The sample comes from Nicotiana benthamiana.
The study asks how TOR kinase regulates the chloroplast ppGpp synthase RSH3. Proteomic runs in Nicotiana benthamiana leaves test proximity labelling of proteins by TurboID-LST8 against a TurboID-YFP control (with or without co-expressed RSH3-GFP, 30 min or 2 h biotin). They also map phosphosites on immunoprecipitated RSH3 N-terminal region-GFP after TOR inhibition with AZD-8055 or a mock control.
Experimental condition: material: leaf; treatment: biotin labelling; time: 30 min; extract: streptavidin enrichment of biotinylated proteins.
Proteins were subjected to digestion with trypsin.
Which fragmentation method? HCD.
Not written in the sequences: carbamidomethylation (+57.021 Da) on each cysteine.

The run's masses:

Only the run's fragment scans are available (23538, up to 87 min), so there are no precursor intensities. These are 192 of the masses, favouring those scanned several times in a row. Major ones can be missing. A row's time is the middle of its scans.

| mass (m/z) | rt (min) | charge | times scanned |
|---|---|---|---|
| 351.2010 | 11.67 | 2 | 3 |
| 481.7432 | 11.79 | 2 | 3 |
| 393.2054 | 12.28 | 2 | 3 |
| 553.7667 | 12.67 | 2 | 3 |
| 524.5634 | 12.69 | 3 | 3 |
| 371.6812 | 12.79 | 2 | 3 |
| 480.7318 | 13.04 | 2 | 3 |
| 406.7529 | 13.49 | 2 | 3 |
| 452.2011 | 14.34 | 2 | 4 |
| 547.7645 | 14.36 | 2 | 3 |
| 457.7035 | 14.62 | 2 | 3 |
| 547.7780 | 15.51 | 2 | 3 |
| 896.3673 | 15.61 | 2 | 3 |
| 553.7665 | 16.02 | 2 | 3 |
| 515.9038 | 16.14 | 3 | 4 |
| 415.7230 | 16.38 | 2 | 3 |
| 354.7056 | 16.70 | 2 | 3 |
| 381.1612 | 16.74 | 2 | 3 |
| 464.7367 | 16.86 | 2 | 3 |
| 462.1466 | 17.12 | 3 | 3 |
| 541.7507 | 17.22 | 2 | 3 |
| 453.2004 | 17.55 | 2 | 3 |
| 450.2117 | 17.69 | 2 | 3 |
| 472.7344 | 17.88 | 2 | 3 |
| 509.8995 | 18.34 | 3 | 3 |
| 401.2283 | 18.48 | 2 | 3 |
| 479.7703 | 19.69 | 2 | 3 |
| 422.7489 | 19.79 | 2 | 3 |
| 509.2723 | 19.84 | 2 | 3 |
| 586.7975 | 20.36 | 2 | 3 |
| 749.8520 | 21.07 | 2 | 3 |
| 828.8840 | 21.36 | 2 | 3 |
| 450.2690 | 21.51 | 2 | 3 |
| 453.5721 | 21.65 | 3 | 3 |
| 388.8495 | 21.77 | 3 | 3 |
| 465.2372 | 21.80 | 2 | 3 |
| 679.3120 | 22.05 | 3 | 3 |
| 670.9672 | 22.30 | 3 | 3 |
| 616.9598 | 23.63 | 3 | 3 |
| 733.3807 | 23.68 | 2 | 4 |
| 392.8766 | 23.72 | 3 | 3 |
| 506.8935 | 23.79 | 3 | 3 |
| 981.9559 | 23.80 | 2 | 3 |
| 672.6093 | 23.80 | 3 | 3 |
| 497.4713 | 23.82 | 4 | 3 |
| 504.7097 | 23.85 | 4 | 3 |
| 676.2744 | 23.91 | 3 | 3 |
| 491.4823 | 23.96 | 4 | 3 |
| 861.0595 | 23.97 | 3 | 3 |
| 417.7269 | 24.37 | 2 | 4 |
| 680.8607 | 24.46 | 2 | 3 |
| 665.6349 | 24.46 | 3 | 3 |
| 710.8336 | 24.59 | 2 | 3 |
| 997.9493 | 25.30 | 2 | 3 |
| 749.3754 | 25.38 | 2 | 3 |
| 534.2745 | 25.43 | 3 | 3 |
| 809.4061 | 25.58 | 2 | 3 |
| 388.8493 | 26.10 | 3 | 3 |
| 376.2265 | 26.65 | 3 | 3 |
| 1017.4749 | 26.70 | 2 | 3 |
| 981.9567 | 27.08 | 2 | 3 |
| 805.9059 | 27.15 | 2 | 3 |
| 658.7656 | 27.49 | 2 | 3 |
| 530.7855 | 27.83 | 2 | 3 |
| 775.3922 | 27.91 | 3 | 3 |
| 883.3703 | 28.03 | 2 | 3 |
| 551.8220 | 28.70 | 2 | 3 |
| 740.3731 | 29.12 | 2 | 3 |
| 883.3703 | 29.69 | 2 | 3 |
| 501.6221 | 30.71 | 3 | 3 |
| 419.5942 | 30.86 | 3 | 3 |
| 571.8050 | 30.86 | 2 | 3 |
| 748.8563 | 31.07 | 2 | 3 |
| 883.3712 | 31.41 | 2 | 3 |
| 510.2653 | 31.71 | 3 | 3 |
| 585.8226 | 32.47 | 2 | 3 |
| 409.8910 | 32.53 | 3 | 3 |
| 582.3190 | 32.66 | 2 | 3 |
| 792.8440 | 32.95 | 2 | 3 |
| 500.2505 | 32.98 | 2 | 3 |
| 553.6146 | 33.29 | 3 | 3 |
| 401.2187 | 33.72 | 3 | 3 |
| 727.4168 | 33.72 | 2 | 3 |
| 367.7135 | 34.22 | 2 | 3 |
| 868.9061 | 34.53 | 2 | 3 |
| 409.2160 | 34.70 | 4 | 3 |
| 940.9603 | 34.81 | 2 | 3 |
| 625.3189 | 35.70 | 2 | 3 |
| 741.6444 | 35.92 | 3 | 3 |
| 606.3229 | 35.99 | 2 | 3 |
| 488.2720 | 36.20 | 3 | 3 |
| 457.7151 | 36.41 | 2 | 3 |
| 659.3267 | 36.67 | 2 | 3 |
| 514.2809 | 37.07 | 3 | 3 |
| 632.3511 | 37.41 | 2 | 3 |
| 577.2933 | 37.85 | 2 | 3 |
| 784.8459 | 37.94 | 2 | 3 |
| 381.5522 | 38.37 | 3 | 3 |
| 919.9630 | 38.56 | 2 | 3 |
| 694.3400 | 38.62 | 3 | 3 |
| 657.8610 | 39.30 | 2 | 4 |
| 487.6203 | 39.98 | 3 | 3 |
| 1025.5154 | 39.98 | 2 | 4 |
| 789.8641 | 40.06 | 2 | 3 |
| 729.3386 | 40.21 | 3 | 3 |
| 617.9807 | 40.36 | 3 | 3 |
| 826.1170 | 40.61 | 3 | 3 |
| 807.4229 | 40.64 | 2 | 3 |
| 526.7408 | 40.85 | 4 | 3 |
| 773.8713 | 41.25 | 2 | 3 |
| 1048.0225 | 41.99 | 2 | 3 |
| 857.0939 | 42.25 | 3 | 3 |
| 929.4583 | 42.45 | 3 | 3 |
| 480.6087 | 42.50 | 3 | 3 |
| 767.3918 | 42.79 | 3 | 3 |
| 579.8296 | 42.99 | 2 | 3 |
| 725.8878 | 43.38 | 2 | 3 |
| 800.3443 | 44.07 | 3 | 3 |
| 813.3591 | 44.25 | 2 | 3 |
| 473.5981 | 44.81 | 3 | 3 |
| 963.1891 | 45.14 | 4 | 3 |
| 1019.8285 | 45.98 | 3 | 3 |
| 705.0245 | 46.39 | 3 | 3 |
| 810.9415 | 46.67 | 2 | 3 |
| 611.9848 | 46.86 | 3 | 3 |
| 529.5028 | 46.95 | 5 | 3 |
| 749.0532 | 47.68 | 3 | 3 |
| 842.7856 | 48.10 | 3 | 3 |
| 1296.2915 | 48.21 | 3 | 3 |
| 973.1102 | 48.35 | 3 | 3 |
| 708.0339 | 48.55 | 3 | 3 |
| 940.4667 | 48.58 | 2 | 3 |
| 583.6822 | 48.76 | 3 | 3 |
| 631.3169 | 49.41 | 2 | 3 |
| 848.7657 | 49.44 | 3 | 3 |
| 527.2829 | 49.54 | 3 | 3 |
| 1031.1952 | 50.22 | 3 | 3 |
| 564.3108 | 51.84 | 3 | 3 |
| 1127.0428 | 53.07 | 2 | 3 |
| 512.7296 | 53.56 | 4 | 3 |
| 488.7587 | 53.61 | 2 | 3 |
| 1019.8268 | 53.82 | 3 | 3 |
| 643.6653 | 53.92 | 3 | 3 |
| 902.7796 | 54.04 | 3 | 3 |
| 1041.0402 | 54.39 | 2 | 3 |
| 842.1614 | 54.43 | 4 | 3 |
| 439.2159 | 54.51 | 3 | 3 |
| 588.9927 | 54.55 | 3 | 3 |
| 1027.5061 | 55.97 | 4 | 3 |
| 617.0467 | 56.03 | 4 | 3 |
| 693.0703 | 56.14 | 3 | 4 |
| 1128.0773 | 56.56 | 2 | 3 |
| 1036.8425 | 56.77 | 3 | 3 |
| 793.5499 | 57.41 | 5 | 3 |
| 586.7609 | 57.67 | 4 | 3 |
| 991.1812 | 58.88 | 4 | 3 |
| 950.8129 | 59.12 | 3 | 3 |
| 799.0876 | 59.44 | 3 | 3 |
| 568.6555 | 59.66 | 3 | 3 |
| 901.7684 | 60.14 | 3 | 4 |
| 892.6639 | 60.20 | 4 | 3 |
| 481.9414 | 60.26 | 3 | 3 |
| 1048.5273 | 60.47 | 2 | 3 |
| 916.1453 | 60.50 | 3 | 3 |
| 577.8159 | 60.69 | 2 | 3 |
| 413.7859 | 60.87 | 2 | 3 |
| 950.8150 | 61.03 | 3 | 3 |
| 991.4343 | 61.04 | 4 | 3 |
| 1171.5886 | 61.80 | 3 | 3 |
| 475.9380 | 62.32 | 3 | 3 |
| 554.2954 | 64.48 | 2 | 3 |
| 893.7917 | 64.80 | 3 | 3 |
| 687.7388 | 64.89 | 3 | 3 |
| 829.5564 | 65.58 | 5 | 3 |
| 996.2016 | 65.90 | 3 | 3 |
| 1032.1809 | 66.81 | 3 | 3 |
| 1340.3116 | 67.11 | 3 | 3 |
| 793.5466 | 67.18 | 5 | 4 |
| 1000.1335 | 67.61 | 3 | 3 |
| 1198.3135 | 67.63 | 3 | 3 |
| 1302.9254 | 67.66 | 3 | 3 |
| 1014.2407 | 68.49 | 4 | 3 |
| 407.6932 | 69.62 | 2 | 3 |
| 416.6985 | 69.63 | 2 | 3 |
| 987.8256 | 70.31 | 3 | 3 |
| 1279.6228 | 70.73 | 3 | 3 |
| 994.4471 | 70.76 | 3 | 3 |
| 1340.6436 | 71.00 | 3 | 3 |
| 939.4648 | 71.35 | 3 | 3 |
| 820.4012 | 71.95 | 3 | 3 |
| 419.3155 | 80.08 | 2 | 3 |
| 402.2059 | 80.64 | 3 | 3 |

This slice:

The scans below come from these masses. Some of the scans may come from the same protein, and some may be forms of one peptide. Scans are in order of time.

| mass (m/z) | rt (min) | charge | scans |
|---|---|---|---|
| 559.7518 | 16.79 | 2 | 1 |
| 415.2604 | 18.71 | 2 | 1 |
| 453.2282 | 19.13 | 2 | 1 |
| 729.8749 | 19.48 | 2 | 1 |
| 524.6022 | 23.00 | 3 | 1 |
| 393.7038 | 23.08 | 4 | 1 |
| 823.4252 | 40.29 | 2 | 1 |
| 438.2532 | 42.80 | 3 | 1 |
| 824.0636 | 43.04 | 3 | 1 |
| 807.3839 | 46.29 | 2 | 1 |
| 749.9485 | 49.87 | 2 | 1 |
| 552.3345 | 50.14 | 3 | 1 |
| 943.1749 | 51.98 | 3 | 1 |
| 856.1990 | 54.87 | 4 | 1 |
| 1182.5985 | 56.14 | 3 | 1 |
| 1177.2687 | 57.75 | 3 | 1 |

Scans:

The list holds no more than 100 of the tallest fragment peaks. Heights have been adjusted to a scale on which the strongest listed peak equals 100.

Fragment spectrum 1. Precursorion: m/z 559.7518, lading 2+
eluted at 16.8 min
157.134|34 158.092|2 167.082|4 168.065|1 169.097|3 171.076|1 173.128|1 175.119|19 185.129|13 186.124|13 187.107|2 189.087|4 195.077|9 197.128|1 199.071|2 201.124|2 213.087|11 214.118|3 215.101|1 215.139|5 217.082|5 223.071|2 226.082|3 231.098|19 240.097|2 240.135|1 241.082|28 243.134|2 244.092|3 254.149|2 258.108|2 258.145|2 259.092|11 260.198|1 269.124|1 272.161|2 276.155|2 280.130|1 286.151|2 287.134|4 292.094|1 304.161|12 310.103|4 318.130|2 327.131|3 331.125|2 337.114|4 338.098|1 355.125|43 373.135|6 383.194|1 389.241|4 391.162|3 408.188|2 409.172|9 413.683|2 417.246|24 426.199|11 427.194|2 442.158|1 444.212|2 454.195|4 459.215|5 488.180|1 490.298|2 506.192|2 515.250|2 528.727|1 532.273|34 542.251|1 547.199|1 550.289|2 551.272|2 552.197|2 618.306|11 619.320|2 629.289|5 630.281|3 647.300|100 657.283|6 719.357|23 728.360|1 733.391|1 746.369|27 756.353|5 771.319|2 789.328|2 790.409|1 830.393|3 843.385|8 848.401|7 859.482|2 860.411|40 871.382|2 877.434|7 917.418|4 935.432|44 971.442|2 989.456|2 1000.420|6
Peak assignments: 158.09 is y1-NH3; 175.12 is y1; 186.12 is internal-NV-CO; 187.11 is internal-VD-CO; 214.12 is internal-NV; 215.10 is internal-VD; 215.14 is internal-IE-CO; 226.08 is internal-EN-H2O; 231.10 is a2; 241.08 is b2-H2O; 243.13 is internal-IE; 244.09 is internal-EN; 259.09 is b2; 286.15 is y2-H2O; 287.13 is y2-NH3; 304.16 is y2; 355.13 is b3-H2O; 373.14 is b3; 417.25 is y3; 454.20 is b4-H2O; 515.25 is y4-NH3; 532.27 is y4; 629.29 is y5-H2O; 647.30 is y5; 728.36 is y6-H2O; 746.37 is y6; 843.39 is y7-NH3; 860.41 is y7; 971.44 is y8-H2O; 989.46 is y8
Best hit: EENVDDIER (very strong, 99%)
Protein: glutamate synthase (ferredoxin) (LOC104241431, A0A1U7Y601, Nicotiana sylvestris)
Probable co-eluting peptide: ALSETGGDLEK/2 at m/z 560.28, with 185.13 is b2; 272.16 is b3; 276.16 is y2; 389.24 is y3; 618.31 is y6; 719.36 is y7; 848.40 is y8; 935.43 is y9

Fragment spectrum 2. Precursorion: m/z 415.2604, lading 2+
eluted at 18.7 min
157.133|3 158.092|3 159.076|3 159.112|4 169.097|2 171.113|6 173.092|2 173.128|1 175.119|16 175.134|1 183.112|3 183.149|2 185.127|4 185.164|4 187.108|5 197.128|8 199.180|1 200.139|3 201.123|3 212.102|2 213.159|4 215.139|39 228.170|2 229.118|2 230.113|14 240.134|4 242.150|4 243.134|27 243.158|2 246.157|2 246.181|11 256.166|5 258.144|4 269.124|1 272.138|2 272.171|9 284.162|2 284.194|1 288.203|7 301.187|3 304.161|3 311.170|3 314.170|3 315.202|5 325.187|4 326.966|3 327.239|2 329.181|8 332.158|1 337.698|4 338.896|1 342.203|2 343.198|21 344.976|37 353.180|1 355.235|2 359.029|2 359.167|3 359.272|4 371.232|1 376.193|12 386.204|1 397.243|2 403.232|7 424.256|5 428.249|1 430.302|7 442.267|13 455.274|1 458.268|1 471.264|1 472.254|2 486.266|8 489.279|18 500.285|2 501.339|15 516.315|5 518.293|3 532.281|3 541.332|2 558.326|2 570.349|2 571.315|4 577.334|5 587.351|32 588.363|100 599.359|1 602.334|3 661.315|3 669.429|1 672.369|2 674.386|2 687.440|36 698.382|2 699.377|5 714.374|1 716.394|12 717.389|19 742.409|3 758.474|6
Peak assignments: 212.10 is internal-SAA-H2O; 228.17 is y2-H2O; 230.11 is internal-SAA; 240.13 is internal-AVS-H2O; 242.15 is b3; 246.18 is y2; 256.17 is internal-AAL; 258.14 is internal-AVS; 284.19 is internal-ALV; 301.19 is a4; 311.17 is b4-H2O; 329.18 is b4; 343.20 is internal-SAAL; 355.24 is internal-AALV; 371.23 is y8-NH3 2+; 430.30 is y4; 501.34 is y5; 669.43 is y7-H2O; 687.44 is y7; 758.47 is y8
Best hit: AAVSAALVK (very strong, 99%)
Protein: Elongation factor Ts, mitochondrial (LOC104245598, A0A1U7Y8T5, Nicotiana sylvestris)
Probable co-eluting peptide: LEAIVER/2 at m/z 415.24, with 175.12 is y1; 243.13 is b2; 304.16 is y2; 314.17 is b3; 403.23 is y3; 516.32 is y4; 587.35 is y5; 716.39 is y6

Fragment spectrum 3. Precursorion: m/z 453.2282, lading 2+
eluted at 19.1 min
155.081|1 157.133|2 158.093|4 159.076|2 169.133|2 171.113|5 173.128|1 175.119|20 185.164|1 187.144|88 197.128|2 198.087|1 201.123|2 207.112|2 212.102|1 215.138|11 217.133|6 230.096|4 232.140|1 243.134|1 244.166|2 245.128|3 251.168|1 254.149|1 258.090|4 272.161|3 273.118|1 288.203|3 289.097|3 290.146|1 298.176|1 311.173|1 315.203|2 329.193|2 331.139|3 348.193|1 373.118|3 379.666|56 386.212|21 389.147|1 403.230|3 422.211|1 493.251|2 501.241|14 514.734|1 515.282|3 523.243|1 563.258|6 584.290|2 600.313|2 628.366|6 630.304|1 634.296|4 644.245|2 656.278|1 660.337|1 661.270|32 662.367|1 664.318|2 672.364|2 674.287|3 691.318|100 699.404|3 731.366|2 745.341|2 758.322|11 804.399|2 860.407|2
Peak assignments: 158.09 is y1-NH3; 171.11 is internal-IG; 175.12 is y1; 187.14 is a2; 197.13 is b2-H2O; 215.14 is b2; 244.17 is a3; 254.15 is b3-H2O; 272.16 is b3; 273.12 is y2-NH3; 289.10 is internal-GAC; 290.15 is y2; 389.15 is internal-CLD; 403.23 is y3; 563.26 is y4; 634.30 is y5; 674.29 is y6-NH3; 691.32 is y6; 804.40 is y7
Best hit: TIGACLDR (very strong, 99%)
Protein: glutamate synthase (ferredoxin) (LOC104241431, A0A1U7Y601, Nicotiana sylvestris)
Probable co-eluting peptide: FPCDGPGR/2 at m/z 453.20, with 232.14 is y2; 245.13 is b2; 329.19 is y3; 386.21 is y4; 501.24 is y5; 661.27 is y6; 758.32 is y7

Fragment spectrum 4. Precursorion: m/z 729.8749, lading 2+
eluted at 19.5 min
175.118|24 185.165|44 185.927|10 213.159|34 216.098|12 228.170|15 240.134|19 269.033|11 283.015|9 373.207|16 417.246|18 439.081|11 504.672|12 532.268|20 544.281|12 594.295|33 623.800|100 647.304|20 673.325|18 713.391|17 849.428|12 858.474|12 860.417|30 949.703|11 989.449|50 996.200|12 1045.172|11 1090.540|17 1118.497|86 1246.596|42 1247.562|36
Compared with scan 1, this peptide measures about 340.25 Da heavier. Shared peaks include scan 1's y1, y3, y4, y5, y7 and y8. Moved by the same mass: scan 1's b3 to 713.39 (b6 here).
Peak assignments: 175.12 is y1; 185.17 is a2; 213.16 is b2; 228.17 is internal-VK; 417.25 is y3; 532.27 is y4; 623.80 is y10 2+; 647.30 is y5; 673.33 is y11 2+; 713.39 is b6; 860.42 is y7; 989.45 is y8; 1118.50 is y9; 1246.60 is y10
Best hit: IVKEENVDDIER (very strong, 99%)
Protein: glutamate synthase (ferredoxin) (LOC104241431, A0A1U7Y601, Nicotiana sylvestris)

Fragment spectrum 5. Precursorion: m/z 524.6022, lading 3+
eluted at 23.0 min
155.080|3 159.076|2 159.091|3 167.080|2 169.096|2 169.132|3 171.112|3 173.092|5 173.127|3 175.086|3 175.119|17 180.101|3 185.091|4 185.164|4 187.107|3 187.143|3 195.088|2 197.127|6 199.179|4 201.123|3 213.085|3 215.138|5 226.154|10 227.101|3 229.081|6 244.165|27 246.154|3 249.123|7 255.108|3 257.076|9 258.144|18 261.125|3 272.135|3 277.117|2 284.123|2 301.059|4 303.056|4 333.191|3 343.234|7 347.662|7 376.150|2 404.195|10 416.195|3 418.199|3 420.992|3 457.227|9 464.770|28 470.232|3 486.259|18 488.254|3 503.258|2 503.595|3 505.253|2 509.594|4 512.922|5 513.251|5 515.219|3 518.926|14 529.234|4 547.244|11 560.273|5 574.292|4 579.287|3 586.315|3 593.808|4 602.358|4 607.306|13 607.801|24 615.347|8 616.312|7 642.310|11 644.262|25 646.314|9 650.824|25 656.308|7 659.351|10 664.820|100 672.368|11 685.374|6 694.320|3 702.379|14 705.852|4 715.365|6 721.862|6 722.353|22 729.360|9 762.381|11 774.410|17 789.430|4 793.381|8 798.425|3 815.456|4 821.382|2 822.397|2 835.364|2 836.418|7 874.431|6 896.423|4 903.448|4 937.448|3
Peak assignments: 226.15 is y2-H2O; 244.17 is y2; 255.11 is b2-NH3; 272.14 is b2; 416.20 is internal-PFGN; 457.23 is b7 2+; 464.77 is y8 2+; 486.26 is y12 3+; 515.22 is b4; 518.93 is prec-NH3 3+; 529.23 is internal-RENE; 579.29 is b9 2+; 586.32 is y10 2+; 607.80 is b10 2+; 644.26 is b5; 656.31 is b11-NH3 2+; 659.35 is y6; 664.82 is b11 2+; 798.43 is y7-NH3; 815.46 is y7; 896.42 is b7-NH3
Best hit: DRENEIRPFGNPK (very strong, 99%)
Protein: glutamate synthase (ferredoxin) (LOC104241431, A0A1U7Y601, Nicotiana sylvestris)

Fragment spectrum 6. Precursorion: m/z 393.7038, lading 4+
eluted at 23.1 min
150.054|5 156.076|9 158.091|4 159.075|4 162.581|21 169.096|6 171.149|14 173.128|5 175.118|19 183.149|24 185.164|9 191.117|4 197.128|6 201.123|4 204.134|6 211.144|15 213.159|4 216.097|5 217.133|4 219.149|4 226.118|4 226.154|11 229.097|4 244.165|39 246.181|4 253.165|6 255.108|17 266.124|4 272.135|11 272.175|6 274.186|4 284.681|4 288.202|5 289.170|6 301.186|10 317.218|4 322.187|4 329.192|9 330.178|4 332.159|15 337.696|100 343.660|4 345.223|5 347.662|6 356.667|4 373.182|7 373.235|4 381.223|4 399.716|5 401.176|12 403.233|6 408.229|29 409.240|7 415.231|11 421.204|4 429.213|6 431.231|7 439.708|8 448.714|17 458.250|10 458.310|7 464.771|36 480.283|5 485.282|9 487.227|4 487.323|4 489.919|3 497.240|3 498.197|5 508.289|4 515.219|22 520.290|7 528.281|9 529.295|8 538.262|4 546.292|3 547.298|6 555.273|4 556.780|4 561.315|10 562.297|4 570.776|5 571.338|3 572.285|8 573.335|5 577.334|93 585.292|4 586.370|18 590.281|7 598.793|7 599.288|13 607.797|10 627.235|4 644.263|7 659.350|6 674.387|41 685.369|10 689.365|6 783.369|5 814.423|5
Same neutral mass as scan 5, at another charge and at about the same time. Recurring here: that scan's b2, b4, b5, b10 2+, y2, y6 and y8 2+.
Peak assignments: 226.15 is y2-H2O; 244.17 is y2; 255.11 is b2-NH3; 272.14 is b2; 330.18 is y6 2+; 373.18 is a3; 399.72 is y7-NH3 2+; 401.18 is b3; 408.23 is y7 2+; 415.23 is y4; 448.71 is b7-NH3 2+; 458.25 is internal-RPFG; 464.77 is y8 2+; 487.23 is a4; 497.24 is b8-NH3 2+; 498.20 is b4-NH3; 515.22 is b4; 520.29 is y9-H2O 2+; 529.30 is y9 2+; 562.30 is y5; 570.78 is b9-NH3 2+; 598.79 is b10-H2O 2+; 599.29 is b10-NH3 2+; 607.80 is b10 2+; 627.24 is b5-NH3; 644.26 is b5; 659.35 is y6
Best hit: DRENEIRPFGNPK (very strong, 99%)
Protein: glutamate synthase (ferredoxin) (LOC104241431, A0A1U7Y601, Nicotiana sylvestris)

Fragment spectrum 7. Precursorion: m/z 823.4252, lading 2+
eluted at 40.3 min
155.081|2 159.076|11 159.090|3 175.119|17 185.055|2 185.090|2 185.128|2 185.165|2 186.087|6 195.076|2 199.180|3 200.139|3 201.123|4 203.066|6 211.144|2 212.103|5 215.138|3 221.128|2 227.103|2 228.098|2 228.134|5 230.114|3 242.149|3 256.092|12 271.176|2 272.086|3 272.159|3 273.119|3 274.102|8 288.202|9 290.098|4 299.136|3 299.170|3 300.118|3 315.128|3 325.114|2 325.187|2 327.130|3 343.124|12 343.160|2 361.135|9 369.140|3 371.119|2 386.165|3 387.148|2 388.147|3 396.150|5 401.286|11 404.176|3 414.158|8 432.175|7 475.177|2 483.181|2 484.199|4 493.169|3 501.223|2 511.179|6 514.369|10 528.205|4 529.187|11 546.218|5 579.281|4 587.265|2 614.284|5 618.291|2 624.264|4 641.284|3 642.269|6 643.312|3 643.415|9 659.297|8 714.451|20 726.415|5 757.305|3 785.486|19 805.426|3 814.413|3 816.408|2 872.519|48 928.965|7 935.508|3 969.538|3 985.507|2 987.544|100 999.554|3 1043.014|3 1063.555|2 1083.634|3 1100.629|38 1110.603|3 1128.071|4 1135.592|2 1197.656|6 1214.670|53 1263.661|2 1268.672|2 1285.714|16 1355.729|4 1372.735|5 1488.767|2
Peak assignments: 159.08 is b2; 175.12 is y1; 185.06 is internal-SD-H2O; 186.09 is internal-AN; 200.14 is internal-NL-CO; 203.07 is internal-SD; 212.10 is internal-SAA-H2O; 228.13 is internal-NL; 230.11 is internal-SAA; 256.09 is b3-H2O; 271.18 is y2-NH3; 272.09 is internal-SDS-H2O; 273.12 is internal-SAN; 274.10 is b3; 288.20 is y2; 290.10 is internal-SDS; 299.17 is internal-ANL; 343.12 is b4-H2O; 343.16 is internal-NLD; 361.14 is b4; 388.15 is internal-DSAN; 401.29 is y3; 404.18 is a5; 414.16 is b5-H2O; 432.18 is b5; 514.37 is y4; 528.21 is b6-H2O; 529.19 is b6-NH3; 546.22 is b6; 641.28 is b7-H2O; 642.27 is b7-NH3; 643.42 is y5; 659.30 is b7; 714.45 is y6; 757.31 is b8-NH3; 785.49 is y7; 814.41 is prec-H2O 2+; 872.52 is y8; 969.54 is y9-H2O; 987.54 is y9; 1100.63 is y10; 1197.66 is y11-NH3; 1214.67 is y11; 1268.67 is y12-NH3; 1285.71 is y12; 1372.74 is y13
Best hit: ASDSANLDSAAELLIR (very strong, 99%)
Protein: glutamate synthase (ferredoxin) (LOC104241431, A0A1U7Y601, Nicotiana sylvestris)

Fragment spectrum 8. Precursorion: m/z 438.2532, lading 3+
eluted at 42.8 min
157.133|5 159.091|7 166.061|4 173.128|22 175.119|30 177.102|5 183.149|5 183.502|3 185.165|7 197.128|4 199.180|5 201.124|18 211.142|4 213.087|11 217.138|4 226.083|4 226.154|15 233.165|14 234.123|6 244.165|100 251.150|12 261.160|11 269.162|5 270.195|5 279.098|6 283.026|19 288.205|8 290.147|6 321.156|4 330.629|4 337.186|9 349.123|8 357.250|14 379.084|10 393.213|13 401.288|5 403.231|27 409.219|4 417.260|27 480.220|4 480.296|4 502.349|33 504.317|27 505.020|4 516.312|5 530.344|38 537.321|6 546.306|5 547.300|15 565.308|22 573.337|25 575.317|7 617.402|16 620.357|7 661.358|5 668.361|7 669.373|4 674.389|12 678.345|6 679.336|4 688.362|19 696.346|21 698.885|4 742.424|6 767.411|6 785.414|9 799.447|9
Peak assignments: 226.15 is y2-H2O; 244.17 is y2; 251.15 is b2; 357.25 is y3; 403.23 is y7 2+; 409.22 is b4; 504.32 is y4; 547.30 is b6-H2O; 565.31 is b6; 617.40 is y5; 678.35 is b7-H2O; 696.35 is b7
Best hit: LHTGVGMIFLPK (very strong, 99%)
Protein: glutamate synthase (ferredoxin) (LOC104241431, A0A1U7Y601, Nicotiana sylvestris)

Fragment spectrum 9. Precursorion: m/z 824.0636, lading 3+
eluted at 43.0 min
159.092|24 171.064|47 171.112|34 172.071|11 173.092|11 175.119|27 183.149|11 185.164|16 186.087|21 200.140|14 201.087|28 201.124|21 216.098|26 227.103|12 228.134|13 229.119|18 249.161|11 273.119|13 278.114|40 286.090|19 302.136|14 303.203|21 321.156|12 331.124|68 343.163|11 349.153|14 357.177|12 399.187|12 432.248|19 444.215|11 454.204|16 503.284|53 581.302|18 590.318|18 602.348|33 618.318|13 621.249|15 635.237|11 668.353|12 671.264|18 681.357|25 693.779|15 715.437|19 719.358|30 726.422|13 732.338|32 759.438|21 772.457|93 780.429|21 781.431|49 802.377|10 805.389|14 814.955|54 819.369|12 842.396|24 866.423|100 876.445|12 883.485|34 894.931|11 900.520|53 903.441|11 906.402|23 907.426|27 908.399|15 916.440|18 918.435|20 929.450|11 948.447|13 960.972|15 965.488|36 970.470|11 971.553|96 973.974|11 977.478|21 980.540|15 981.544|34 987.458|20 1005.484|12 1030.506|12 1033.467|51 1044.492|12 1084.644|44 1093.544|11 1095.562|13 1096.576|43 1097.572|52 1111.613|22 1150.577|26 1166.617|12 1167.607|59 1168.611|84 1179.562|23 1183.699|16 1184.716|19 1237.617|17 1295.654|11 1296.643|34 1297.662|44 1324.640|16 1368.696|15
Peak assignments: 171.11 is b2; 454.20 is b5-H2O; 590.32 is y5; 719.36 is y6; 732.34 is b7; 819.37 is b8; 866.42 is y7; 918.44 is b9; 965.49 is y8; 1033.47 is b10; 1093.54 is y9; 1150.58 is y10; 1237.62 is y11; 1324.64 is y12
Best hit: LGPGM[Oxidation]M[Oxidation]ISVDLSSGQVFENTEVK (very strong, 98%)
Protein: glutamate synthase (ferredoxin) (LOC104241431, A0A1U7Y601, Nicotiana sylvestris)

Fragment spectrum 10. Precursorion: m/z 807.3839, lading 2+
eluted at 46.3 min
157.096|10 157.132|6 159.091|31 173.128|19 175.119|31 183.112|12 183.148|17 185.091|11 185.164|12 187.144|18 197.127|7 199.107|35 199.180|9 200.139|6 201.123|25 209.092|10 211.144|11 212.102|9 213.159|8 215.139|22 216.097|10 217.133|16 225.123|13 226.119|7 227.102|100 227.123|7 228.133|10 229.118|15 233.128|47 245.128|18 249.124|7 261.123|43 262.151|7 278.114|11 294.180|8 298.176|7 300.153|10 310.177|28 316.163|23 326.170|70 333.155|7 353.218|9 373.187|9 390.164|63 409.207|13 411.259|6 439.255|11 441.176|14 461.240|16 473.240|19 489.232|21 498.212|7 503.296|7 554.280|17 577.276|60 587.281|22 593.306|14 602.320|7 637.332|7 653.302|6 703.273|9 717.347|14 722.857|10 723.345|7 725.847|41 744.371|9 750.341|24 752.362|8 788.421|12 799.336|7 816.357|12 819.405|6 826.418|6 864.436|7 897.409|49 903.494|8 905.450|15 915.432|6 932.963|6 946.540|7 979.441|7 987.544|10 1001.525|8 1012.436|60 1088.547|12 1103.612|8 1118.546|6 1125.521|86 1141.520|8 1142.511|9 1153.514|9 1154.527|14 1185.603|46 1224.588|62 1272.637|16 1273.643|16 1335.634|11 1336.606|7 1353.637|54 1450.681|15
Peak assignments: 233.13 is a2; 261.12 is b2; 310.18 is y2; 326.17 is internal-PEV; 390.16 is b3; 439.26 is internal-PEVL; 441.18 is internal-YNY; 461.24 is a4; 473.24 is y3; 489.23 is b4; 498.21 is y7-NH3 2+; 554.28 is internal-PEVLD; 587.28 is y4; 602.32 is b5; 717.35 is b6; 725.85 is y11 2+; 750.34 is y5; 897.41 is y6; 1012.44 is y7; 1125.52 is y8; 1141.52 is b9; 1224.59 is y9; 1335.63 is y10-H2O; 1336.61 is y10-NH3; 1353.64 is y10; 1450.68 is y11
Best hit: YPEVLDFYNYYK (very strong, 99%)
Protein: glutamate synthase (ferredoxin) (LOC104241431, A0A1U7Y601, Nicotiana sylvestris)

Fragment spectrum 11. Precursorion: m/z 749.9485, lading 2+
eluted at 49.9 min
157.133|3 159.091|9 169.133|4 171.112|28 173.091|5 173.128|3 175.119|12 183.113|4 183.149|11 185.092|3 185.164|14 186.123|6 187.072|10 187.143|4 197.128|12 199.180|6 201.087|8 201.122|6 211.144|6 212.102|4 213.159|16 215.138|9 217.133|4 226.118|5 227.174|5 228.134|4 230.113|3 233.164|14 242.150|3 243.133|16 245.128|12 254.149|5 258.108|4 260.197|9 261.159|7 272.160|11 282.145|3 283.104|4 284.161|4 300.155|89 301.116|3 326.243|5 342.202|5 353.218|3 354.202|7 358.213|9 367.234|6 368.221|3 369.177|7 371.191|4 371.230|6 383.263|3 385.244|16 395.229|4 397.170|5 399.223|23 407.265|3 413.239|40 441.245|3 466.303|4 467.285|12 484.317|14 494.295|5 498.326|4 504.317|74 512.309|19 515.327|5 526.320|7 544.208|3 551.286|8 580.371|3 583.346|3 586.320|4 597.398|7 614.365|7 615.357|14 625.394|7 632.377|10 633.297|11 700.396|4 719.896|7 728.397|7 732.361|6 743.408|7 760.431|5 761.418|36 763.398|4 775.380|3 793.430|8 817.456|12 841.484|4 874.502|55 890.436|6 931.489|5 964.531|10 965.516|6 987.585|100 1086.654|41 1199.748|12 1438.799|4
Peak assignments: 171.11 is b2; 185.16 is internal-LV-CO; 187.07 is internal-GE; 199.18 is internal-LL-CO; 213.16 is internal-LV; 215.14 is internal-EL-CO; 217.13 is internal-PF-CO; 226.12 is internal-QP; 227.17 is internal-LL; 230.11 is internal-EQ-CO; 233.16 is internal-FI-CO; 243.13 is internal-EL; 245.13 is internal-PF; 258.11 is internal-EQ; 260.20 is y2; 261.16 is internal-FI; 272.16 is a3; 282.15 is b3-H2O; 300.16 is b3; 326.24 is internal-LVL; 342.20 is internal-ELV; 358.21 is internal-PFI; 371.19 is internal-LEQ; 385.24 is a4; 395.23 is b4-H2O; 399.22 is internal-GELV; 407.27 is y3; 413.24 is b4; 494.30 is y8 2+; 504.32 is y4; 512.31 is b5; 597.40 is a6; 625.39 is b6; 632.38 is y5; 743.41 is y6-H2O; 761.42 is y6; 874.50 is y7; 987.59 is y8; 1086.65 is y9; 1199.75 is y10
Best hit: LGELVLLEQPFIK (very strong, 99%)
Protein: Elongation factor Ts, mitochondrial (LOC104245598, A0A1U7Y8T5, Nicotiana sylvestris)

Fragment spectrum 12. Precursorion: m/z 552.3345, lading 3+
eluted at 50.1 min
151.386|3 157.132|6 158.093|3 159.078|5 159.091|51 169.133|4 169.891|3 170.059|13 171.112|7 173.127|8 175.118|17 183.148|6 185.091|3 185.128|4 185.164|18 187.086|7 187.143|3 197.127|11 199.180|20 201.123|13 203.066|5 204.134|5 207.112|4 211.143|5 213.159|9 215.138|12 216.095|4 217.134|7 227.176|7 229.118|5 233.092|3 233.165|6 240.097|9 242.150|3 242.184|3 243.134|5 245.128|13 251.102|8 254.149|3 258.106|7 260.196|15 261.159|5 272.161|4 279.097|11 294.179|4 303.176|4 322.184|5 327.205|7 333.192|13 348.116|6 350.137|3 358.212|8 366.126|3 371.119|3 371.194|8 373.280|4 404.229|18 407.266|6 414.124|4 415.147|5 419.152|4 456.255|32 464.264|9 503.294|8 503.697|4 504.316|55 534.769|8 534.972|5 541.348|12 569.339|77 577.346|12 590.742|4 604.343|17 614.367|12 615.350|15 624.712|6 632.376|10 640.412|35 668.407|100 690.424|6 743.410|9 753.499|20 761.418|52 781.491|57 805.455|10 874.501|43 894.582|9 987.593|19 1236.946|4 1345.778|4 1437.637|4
Compared with scan 11, this peptide measures about 156.10 Da heavier. Shared peaks include scan 11's y2, y3, y4, y5, y6, y7 and y8. Moved by the same mass: that scan's b3 to 456.26 (b4 here), b4 to 569.34 (b5 here), b5 to 668.41 (b6 here), b6 to 781.49 (b7 here).
Peak assignments: 171.11 is internal-LG; 185.16 is internal-LV-CO; 199.18 is internal-LL-CO; 204.13 is y3 2+; 213.16 is internal-LV; 215.14 is internal-EL-CO; 217.13 is internal-PF-CO; 227.18 is internal-LL; 233.17 is internal-FI-CO; 240.10 is internal-EQ-H2O; 242.18 is y2-H2O; 243.13 is internal-EL; 245.13 is internal-PF; 258.11 is internal-EQ; 260.20 is y2; 261.16 is internal-FI; 358.21 is internal-PFI; 371.19 is internal-LEQ; 407.27 is y3; 456.26 is b4; 504.32 is y4; 541.35 is a5; 569.34 is b5; 615.35 is y5-NH3; 632.38 is y5; 640.41 is a6; 668.41 is b6; 743.41 is y6-H2O; 753.50 is a7; 761.42 is y6; 781.49 is b7; 874.50 is y7; 894.58 is b8; 987.59 is y8
Best hit: RLGELVLLEQPFIK (very strong, 99%)
Protein: Elongation factor Ts, mitochondrial (LOC104245598, A0A1U7Y8T5, Nicotiana sylvestris)

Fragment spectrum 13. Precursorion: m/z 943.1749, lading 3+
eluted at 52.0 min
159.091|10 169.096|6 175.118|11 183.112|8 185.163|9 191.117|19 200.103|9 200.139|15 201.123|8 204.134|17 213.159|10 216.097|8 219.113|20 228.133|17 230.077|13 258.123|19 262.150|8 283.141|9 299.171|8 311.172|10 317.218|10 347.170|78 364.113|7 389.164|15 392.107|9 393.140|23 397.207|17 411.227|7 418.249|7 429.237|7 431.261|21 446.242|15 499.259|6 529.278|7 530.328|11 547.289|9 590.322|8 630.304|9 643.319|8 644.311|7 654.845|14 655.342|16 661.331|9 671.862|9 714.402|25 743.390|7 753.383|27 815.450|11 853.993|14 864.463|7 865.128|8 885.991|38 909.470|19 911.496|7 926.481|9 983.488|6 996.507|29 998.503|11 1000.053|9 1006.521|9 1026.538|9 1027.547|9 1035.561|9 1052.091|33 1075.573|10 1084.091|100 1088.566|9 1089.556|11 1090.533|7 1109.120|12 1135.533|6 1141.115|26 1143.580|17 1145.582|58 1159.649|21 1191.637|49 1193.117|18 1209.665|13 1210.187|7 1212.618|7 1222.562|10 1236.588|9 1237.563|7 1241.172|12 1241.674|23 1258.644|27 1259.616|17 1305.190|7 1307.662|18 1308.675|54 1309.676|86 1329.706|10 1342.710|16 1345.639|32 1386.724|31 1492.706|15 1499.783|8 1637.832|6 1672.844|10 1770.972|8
Peak assignments: 191.12 is a2; 204.13 is y2; 219.11 is b2; 283.14 is internal-NPA; 299.17 is internal-AQV; 317.22 is y3; 347.17 is b3; 397.21 is internal-PAID; 429.24 is internal-SLEV; 431.26 is y4; 446.24 is b4; 529.28 is b5-H2O; 530.33 is y5; 547.29 is b5; 643.32 is b6-H2O; 661.33 is b6; 853.99 is y16-CH4SO 2+; 885.99 is y16 2+; 911.50 is b17 2+; 1000.05 is y18 2+; 1006.52 is y9; 1035.56 is y19 2+; 1052.09 is y20-CH4SO 2+; 1075.57 is y20-NH3 2+; 1084.09 is y20 2+; 1088.57 is y10-NH3; 1109.12 is y21-CH4SO 2+; 1141.12 is y21 2+; 1191.64 is y22 2+; 1241.17 is y23 2+; 1241.67 is y23 2+ M+1; 1305.19 is y24 2+; 1386.72 is y13-H2O; 1770.97 is y16
Best hit: FAQVTNPAIDPLREGLVM[Oxidation]SLEVNLGK (very strong, 99%)
Protein: glutamate synthase (ferredoxin) (LOC104241431, A0A1U7Y601, Nicotiana sylvestris)

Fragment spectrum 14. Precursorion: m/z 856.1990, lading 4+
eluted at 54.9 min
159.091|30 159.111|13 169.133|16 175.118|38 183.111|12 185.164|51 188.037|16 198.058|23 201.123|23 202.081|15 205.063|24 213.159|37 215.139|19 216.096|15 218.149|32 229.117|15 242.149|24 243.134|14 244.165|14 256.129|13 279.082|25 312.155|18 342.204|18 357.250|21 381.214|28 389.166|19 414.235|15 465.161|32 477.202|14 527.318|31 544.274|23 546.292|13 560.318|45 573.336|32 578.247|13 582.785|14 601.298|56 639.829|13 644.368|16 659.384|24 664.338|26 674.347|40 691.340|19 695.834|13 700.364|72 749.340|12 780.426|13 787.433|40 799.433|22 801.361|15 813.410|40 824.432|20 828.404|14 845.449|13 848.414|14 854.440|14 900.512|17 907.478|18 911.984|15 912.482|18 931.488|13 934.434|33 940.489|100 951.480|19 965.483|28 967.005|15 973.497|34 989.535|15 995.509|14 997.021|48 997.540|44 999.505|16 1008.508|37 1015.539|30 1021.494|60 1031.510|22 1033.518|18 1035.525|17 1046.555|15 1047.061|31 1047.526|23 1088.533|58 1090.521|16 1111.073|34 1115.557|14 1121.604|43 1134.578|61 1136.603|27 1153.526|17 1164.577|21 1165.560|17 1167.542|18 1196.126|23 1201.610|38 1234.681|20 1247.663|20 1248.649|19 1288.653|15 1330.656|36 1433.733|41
Peak assignments: 159.09 is imm(W); 185.16 is a2; 201.12 is y2-NH3; 213.16 is b2; 218.15 is y2; 312.16 is internal-PVD; 381.21 is y3; 389.17 is internal-VDSS; 414.24 is b4; 527.32 is b5; 544.27 is y4; 546.29 is y15 3+; 601.30 is y5; 700.36 is y6; 799.43 is y7; 911.98 is y16 2+; 912.48 is y16 2+ M+1; 931.49 is y17-H2O 2+; 940.49 is y17 2+; 973.50 is y9; 997.02 is y18 2+; 1031.51 is b9; 1046.56 is y19 2+; 1047.06 is y19 2+ M+1; 1088.53 is b10; 1111.07 is y20 2+; 1196.13 is y22 2+; 1201.61 is b11; 1330.66 is b12
Best hit: VISNIFNNEGLEVLGWRPVPVDSSVVGYYAK (very strong, 99%)
Protein: glutamate synthase (ferredoxin) (LOC104241431, A0A1U7Y601, Nicotiana sylvestris)

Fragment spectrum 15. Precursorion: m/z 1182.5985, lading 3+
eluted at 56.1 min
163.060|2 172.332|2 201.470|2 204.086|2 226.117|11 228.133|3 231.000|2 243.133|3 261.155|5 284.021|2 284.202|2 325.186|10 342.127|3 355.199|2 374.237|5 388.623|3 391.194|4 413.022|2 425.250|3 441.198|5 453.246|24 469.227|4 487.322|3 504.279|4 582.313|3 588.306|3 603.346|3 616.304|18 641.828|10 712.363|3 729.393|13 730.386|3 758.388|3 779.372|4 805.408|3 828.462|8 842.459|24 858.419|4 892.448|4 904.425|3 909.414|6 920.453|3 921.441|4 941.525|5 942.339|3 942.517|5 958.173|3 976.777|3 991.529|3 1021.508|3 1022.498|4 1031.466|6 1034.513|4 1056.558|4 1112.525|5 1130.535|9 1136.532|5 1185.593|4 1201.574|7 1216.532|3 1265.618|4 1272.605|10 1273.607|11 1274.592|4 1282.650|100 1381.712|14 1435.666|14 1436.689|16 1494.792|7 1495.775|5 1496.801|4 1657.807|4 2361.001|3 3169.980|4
Peak assignments: 226.12 is internal-PQ; 228.13 is internal-QV; 243.13 is b2; 261.16 is y2; 325.19 is internal-PQV; 342.13 is internal-PED; 374.24 is y3; 391.19 is internal-VQY; 441.20 is internal-VPED; 453.25 is internal-PQVQ; 469.23 is internal-PEEI; 487.32 is y4; 504.28 is internal-VQYL; 582.31 is internal-PEEII; 616.30 is internal-PQVQY; 641.83 is y11 2+; 729.39 is internal-PQVQYL; 842.46 is y7; 941.53 is y8; 1031.47 is b9; 1056.56 is y9; 1112.53 is b10-H2O; 1130.54 is b10; 1185.59 is y10; 1201.57 is b11; 1265.62 is y11-NH3; 1272.61 is b12; 1273.61 is b12 M+1; 1282.65 is y11; 1381.71 is y12; 1435.67 is b13; 1494.79 is y13
Best hit: ELVDDLAM[Oxidation]QVAAYPQVQYLVPEDVPEEIINK selected as M+1 (very strong, 98%)
Protein: Elongation factor Ts, mitochondrial (LOC104245598, A0A1U7Y8T5, Nicotiana sylvestris)

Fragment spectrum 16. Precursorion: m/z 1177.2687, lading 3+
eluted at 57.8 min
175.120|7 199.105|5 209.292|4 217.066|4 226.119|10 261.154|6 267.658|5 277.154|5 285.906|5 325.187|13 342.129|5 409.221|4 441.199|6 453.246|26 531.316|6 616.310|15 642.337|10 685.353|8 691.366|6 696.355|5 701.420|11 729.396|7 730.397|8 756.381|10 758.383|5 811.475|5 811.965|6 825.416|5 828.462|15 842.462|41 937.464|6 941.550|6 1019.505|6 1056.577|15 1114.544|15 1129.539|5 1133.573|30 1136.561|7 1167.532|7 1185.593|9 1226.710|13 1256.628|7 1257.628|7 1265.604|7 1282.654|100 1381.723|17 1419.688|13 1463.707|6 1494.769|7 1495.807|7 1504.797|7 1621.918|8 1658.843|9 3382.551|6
Peak assignments: 226.12 is internal-PQ; 261.15 is y2; 277.15 is internal-YL; 325.19 is internal-PQV; 342.13 is internal-PED; 441.20 is internal-VPED; 453.25 is internal-PQVQ; 616.31 is internal-PQVQY; 685.35 is b6; 691.37 is y12 2+; 696.36 is internal-PEEIIN; 729.40 is internal-PQVQYL; 730.40 is internal-PQVQYL M+1; 756.38 is b7; 842.46 is y7; 1056.58 is y9; 1114.54 is b10; 1185.59 is b11; 1256.63 is b12; 1257.63 is b12 M+1; 1265.60 is y11-NH3; 1282.65 is y11; 1381.72 is y12; 1419.69 is b13
Best hit: ELVDDLAMQVAAYPQVQYLVPEDVPEEIINK selected as M+1 (strong, 90%)
Protein: Elongation factor Ts, mitochondrial (LOC104245598, A0A1U7Y8T5, Nicotiana sylvestris)

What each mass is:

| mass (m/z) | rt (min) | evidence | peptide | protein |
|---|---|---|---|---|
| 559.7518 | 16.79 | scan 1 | EENVDDIER | glutamate synthase (ferredoxin) (A0A1U7Y601) |
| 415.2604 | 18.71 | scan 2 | AAVSAALVK | Elongation factor Ts, mitochondrial (A0A1U7Y8T5) |
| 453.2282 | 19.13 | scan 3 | TIGACLDR | glutamate synthase (ferredoxin) (A0A1U7Y601) |
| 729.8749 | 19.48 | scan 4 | IVKEENVDDIER | glutamate synthase (ferredoxin) (A0A1U7Y601) |
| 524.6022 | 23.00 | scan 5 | DRENEIRPFGNPK | glutamate synthase (ferredoxin) (A0A1U7Y601) |
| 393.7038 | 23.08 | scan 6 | DRENEIRPFGNPK | glutamate synthase (ferredoxin) (A0A1U7Y601) |
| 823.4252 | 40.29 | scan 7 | ASDSANLDSAAELLIR | glutamate synthase (ferredoxin) (A0A1U7Y601) |
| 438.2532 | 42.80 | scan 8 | LHTGVGMIFLPK | glutamate synthase (ferredoxin) (A0A1U7Y601) |
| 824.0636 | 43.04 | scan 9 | LGPGM[Oxidation]M[Oxidation]ISVDLSSGQVFENTEVK | glutamate synthase (ferredoxin) (A0A1U7Y601) |
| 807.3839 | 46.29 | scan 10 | YPEVLDFYNYYK | glutamate synthase (ferredoxin) (A0A1U7Y601) |
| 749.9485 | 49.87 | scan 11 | LGELVLLEQPFIK | Elongation factor Ts, mitochondrial (A0A1U7Y8T5) |
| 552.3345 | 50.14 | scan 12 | RLGELVLLEQPFIK | Elongation factor Ts, mitochondrial (A0A1U7Y8T5) |
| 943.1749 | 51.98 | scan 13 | FAQVTNPAIDPLREGLVM[Oxidation]SLEVNLGK | glutamate synthase (ferredoxin) (A0A1U7Y601) |
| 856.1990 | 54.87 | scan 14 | VISNIFNNEGLEVLGWRPVPVDSSVVGYYAK | glutamate synthase (ferredoxin) (A0A1U7Y601) |
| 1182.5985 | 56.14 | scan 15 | ELVDDLAM[Oxidation]QVAAYPQVQYLVPEDVPEEIINK selected as M+1 | Elongation factor Ts, mitochondrial (A0A1U7Y8T5) |
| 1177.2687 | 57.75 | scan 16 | ELVDDLAMQVAAYPQVQYLVPEDVPEEIINK selected as M+1 | Elongation factor Ts, mitochondrial (A0A1U7Y8T5) |

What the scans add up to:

- Scans 1, 3, 4, 5, 6, 7, 8, 9, 10, 13 and 14: 10 peptides of glutamate synthase (ferredoxin) (LOC104241431, A0A1U7Y601, Nicotiana sylvestris). These scans cover residues 173-184, 195-225, 238-249, 362-390, 417-428, 447-454, 492-514 and 606-631 of its 1625 residues.
- Scans 2, 11, 12, 15 and 16: 4 peptides of Elongation factor Ts, mitochondrial (LOC104245598, A0A1U7Y8T5, Nicotiana sylvestris). These scans cover residues 680-710, 830-838 and 980-993 of its 1040 residues.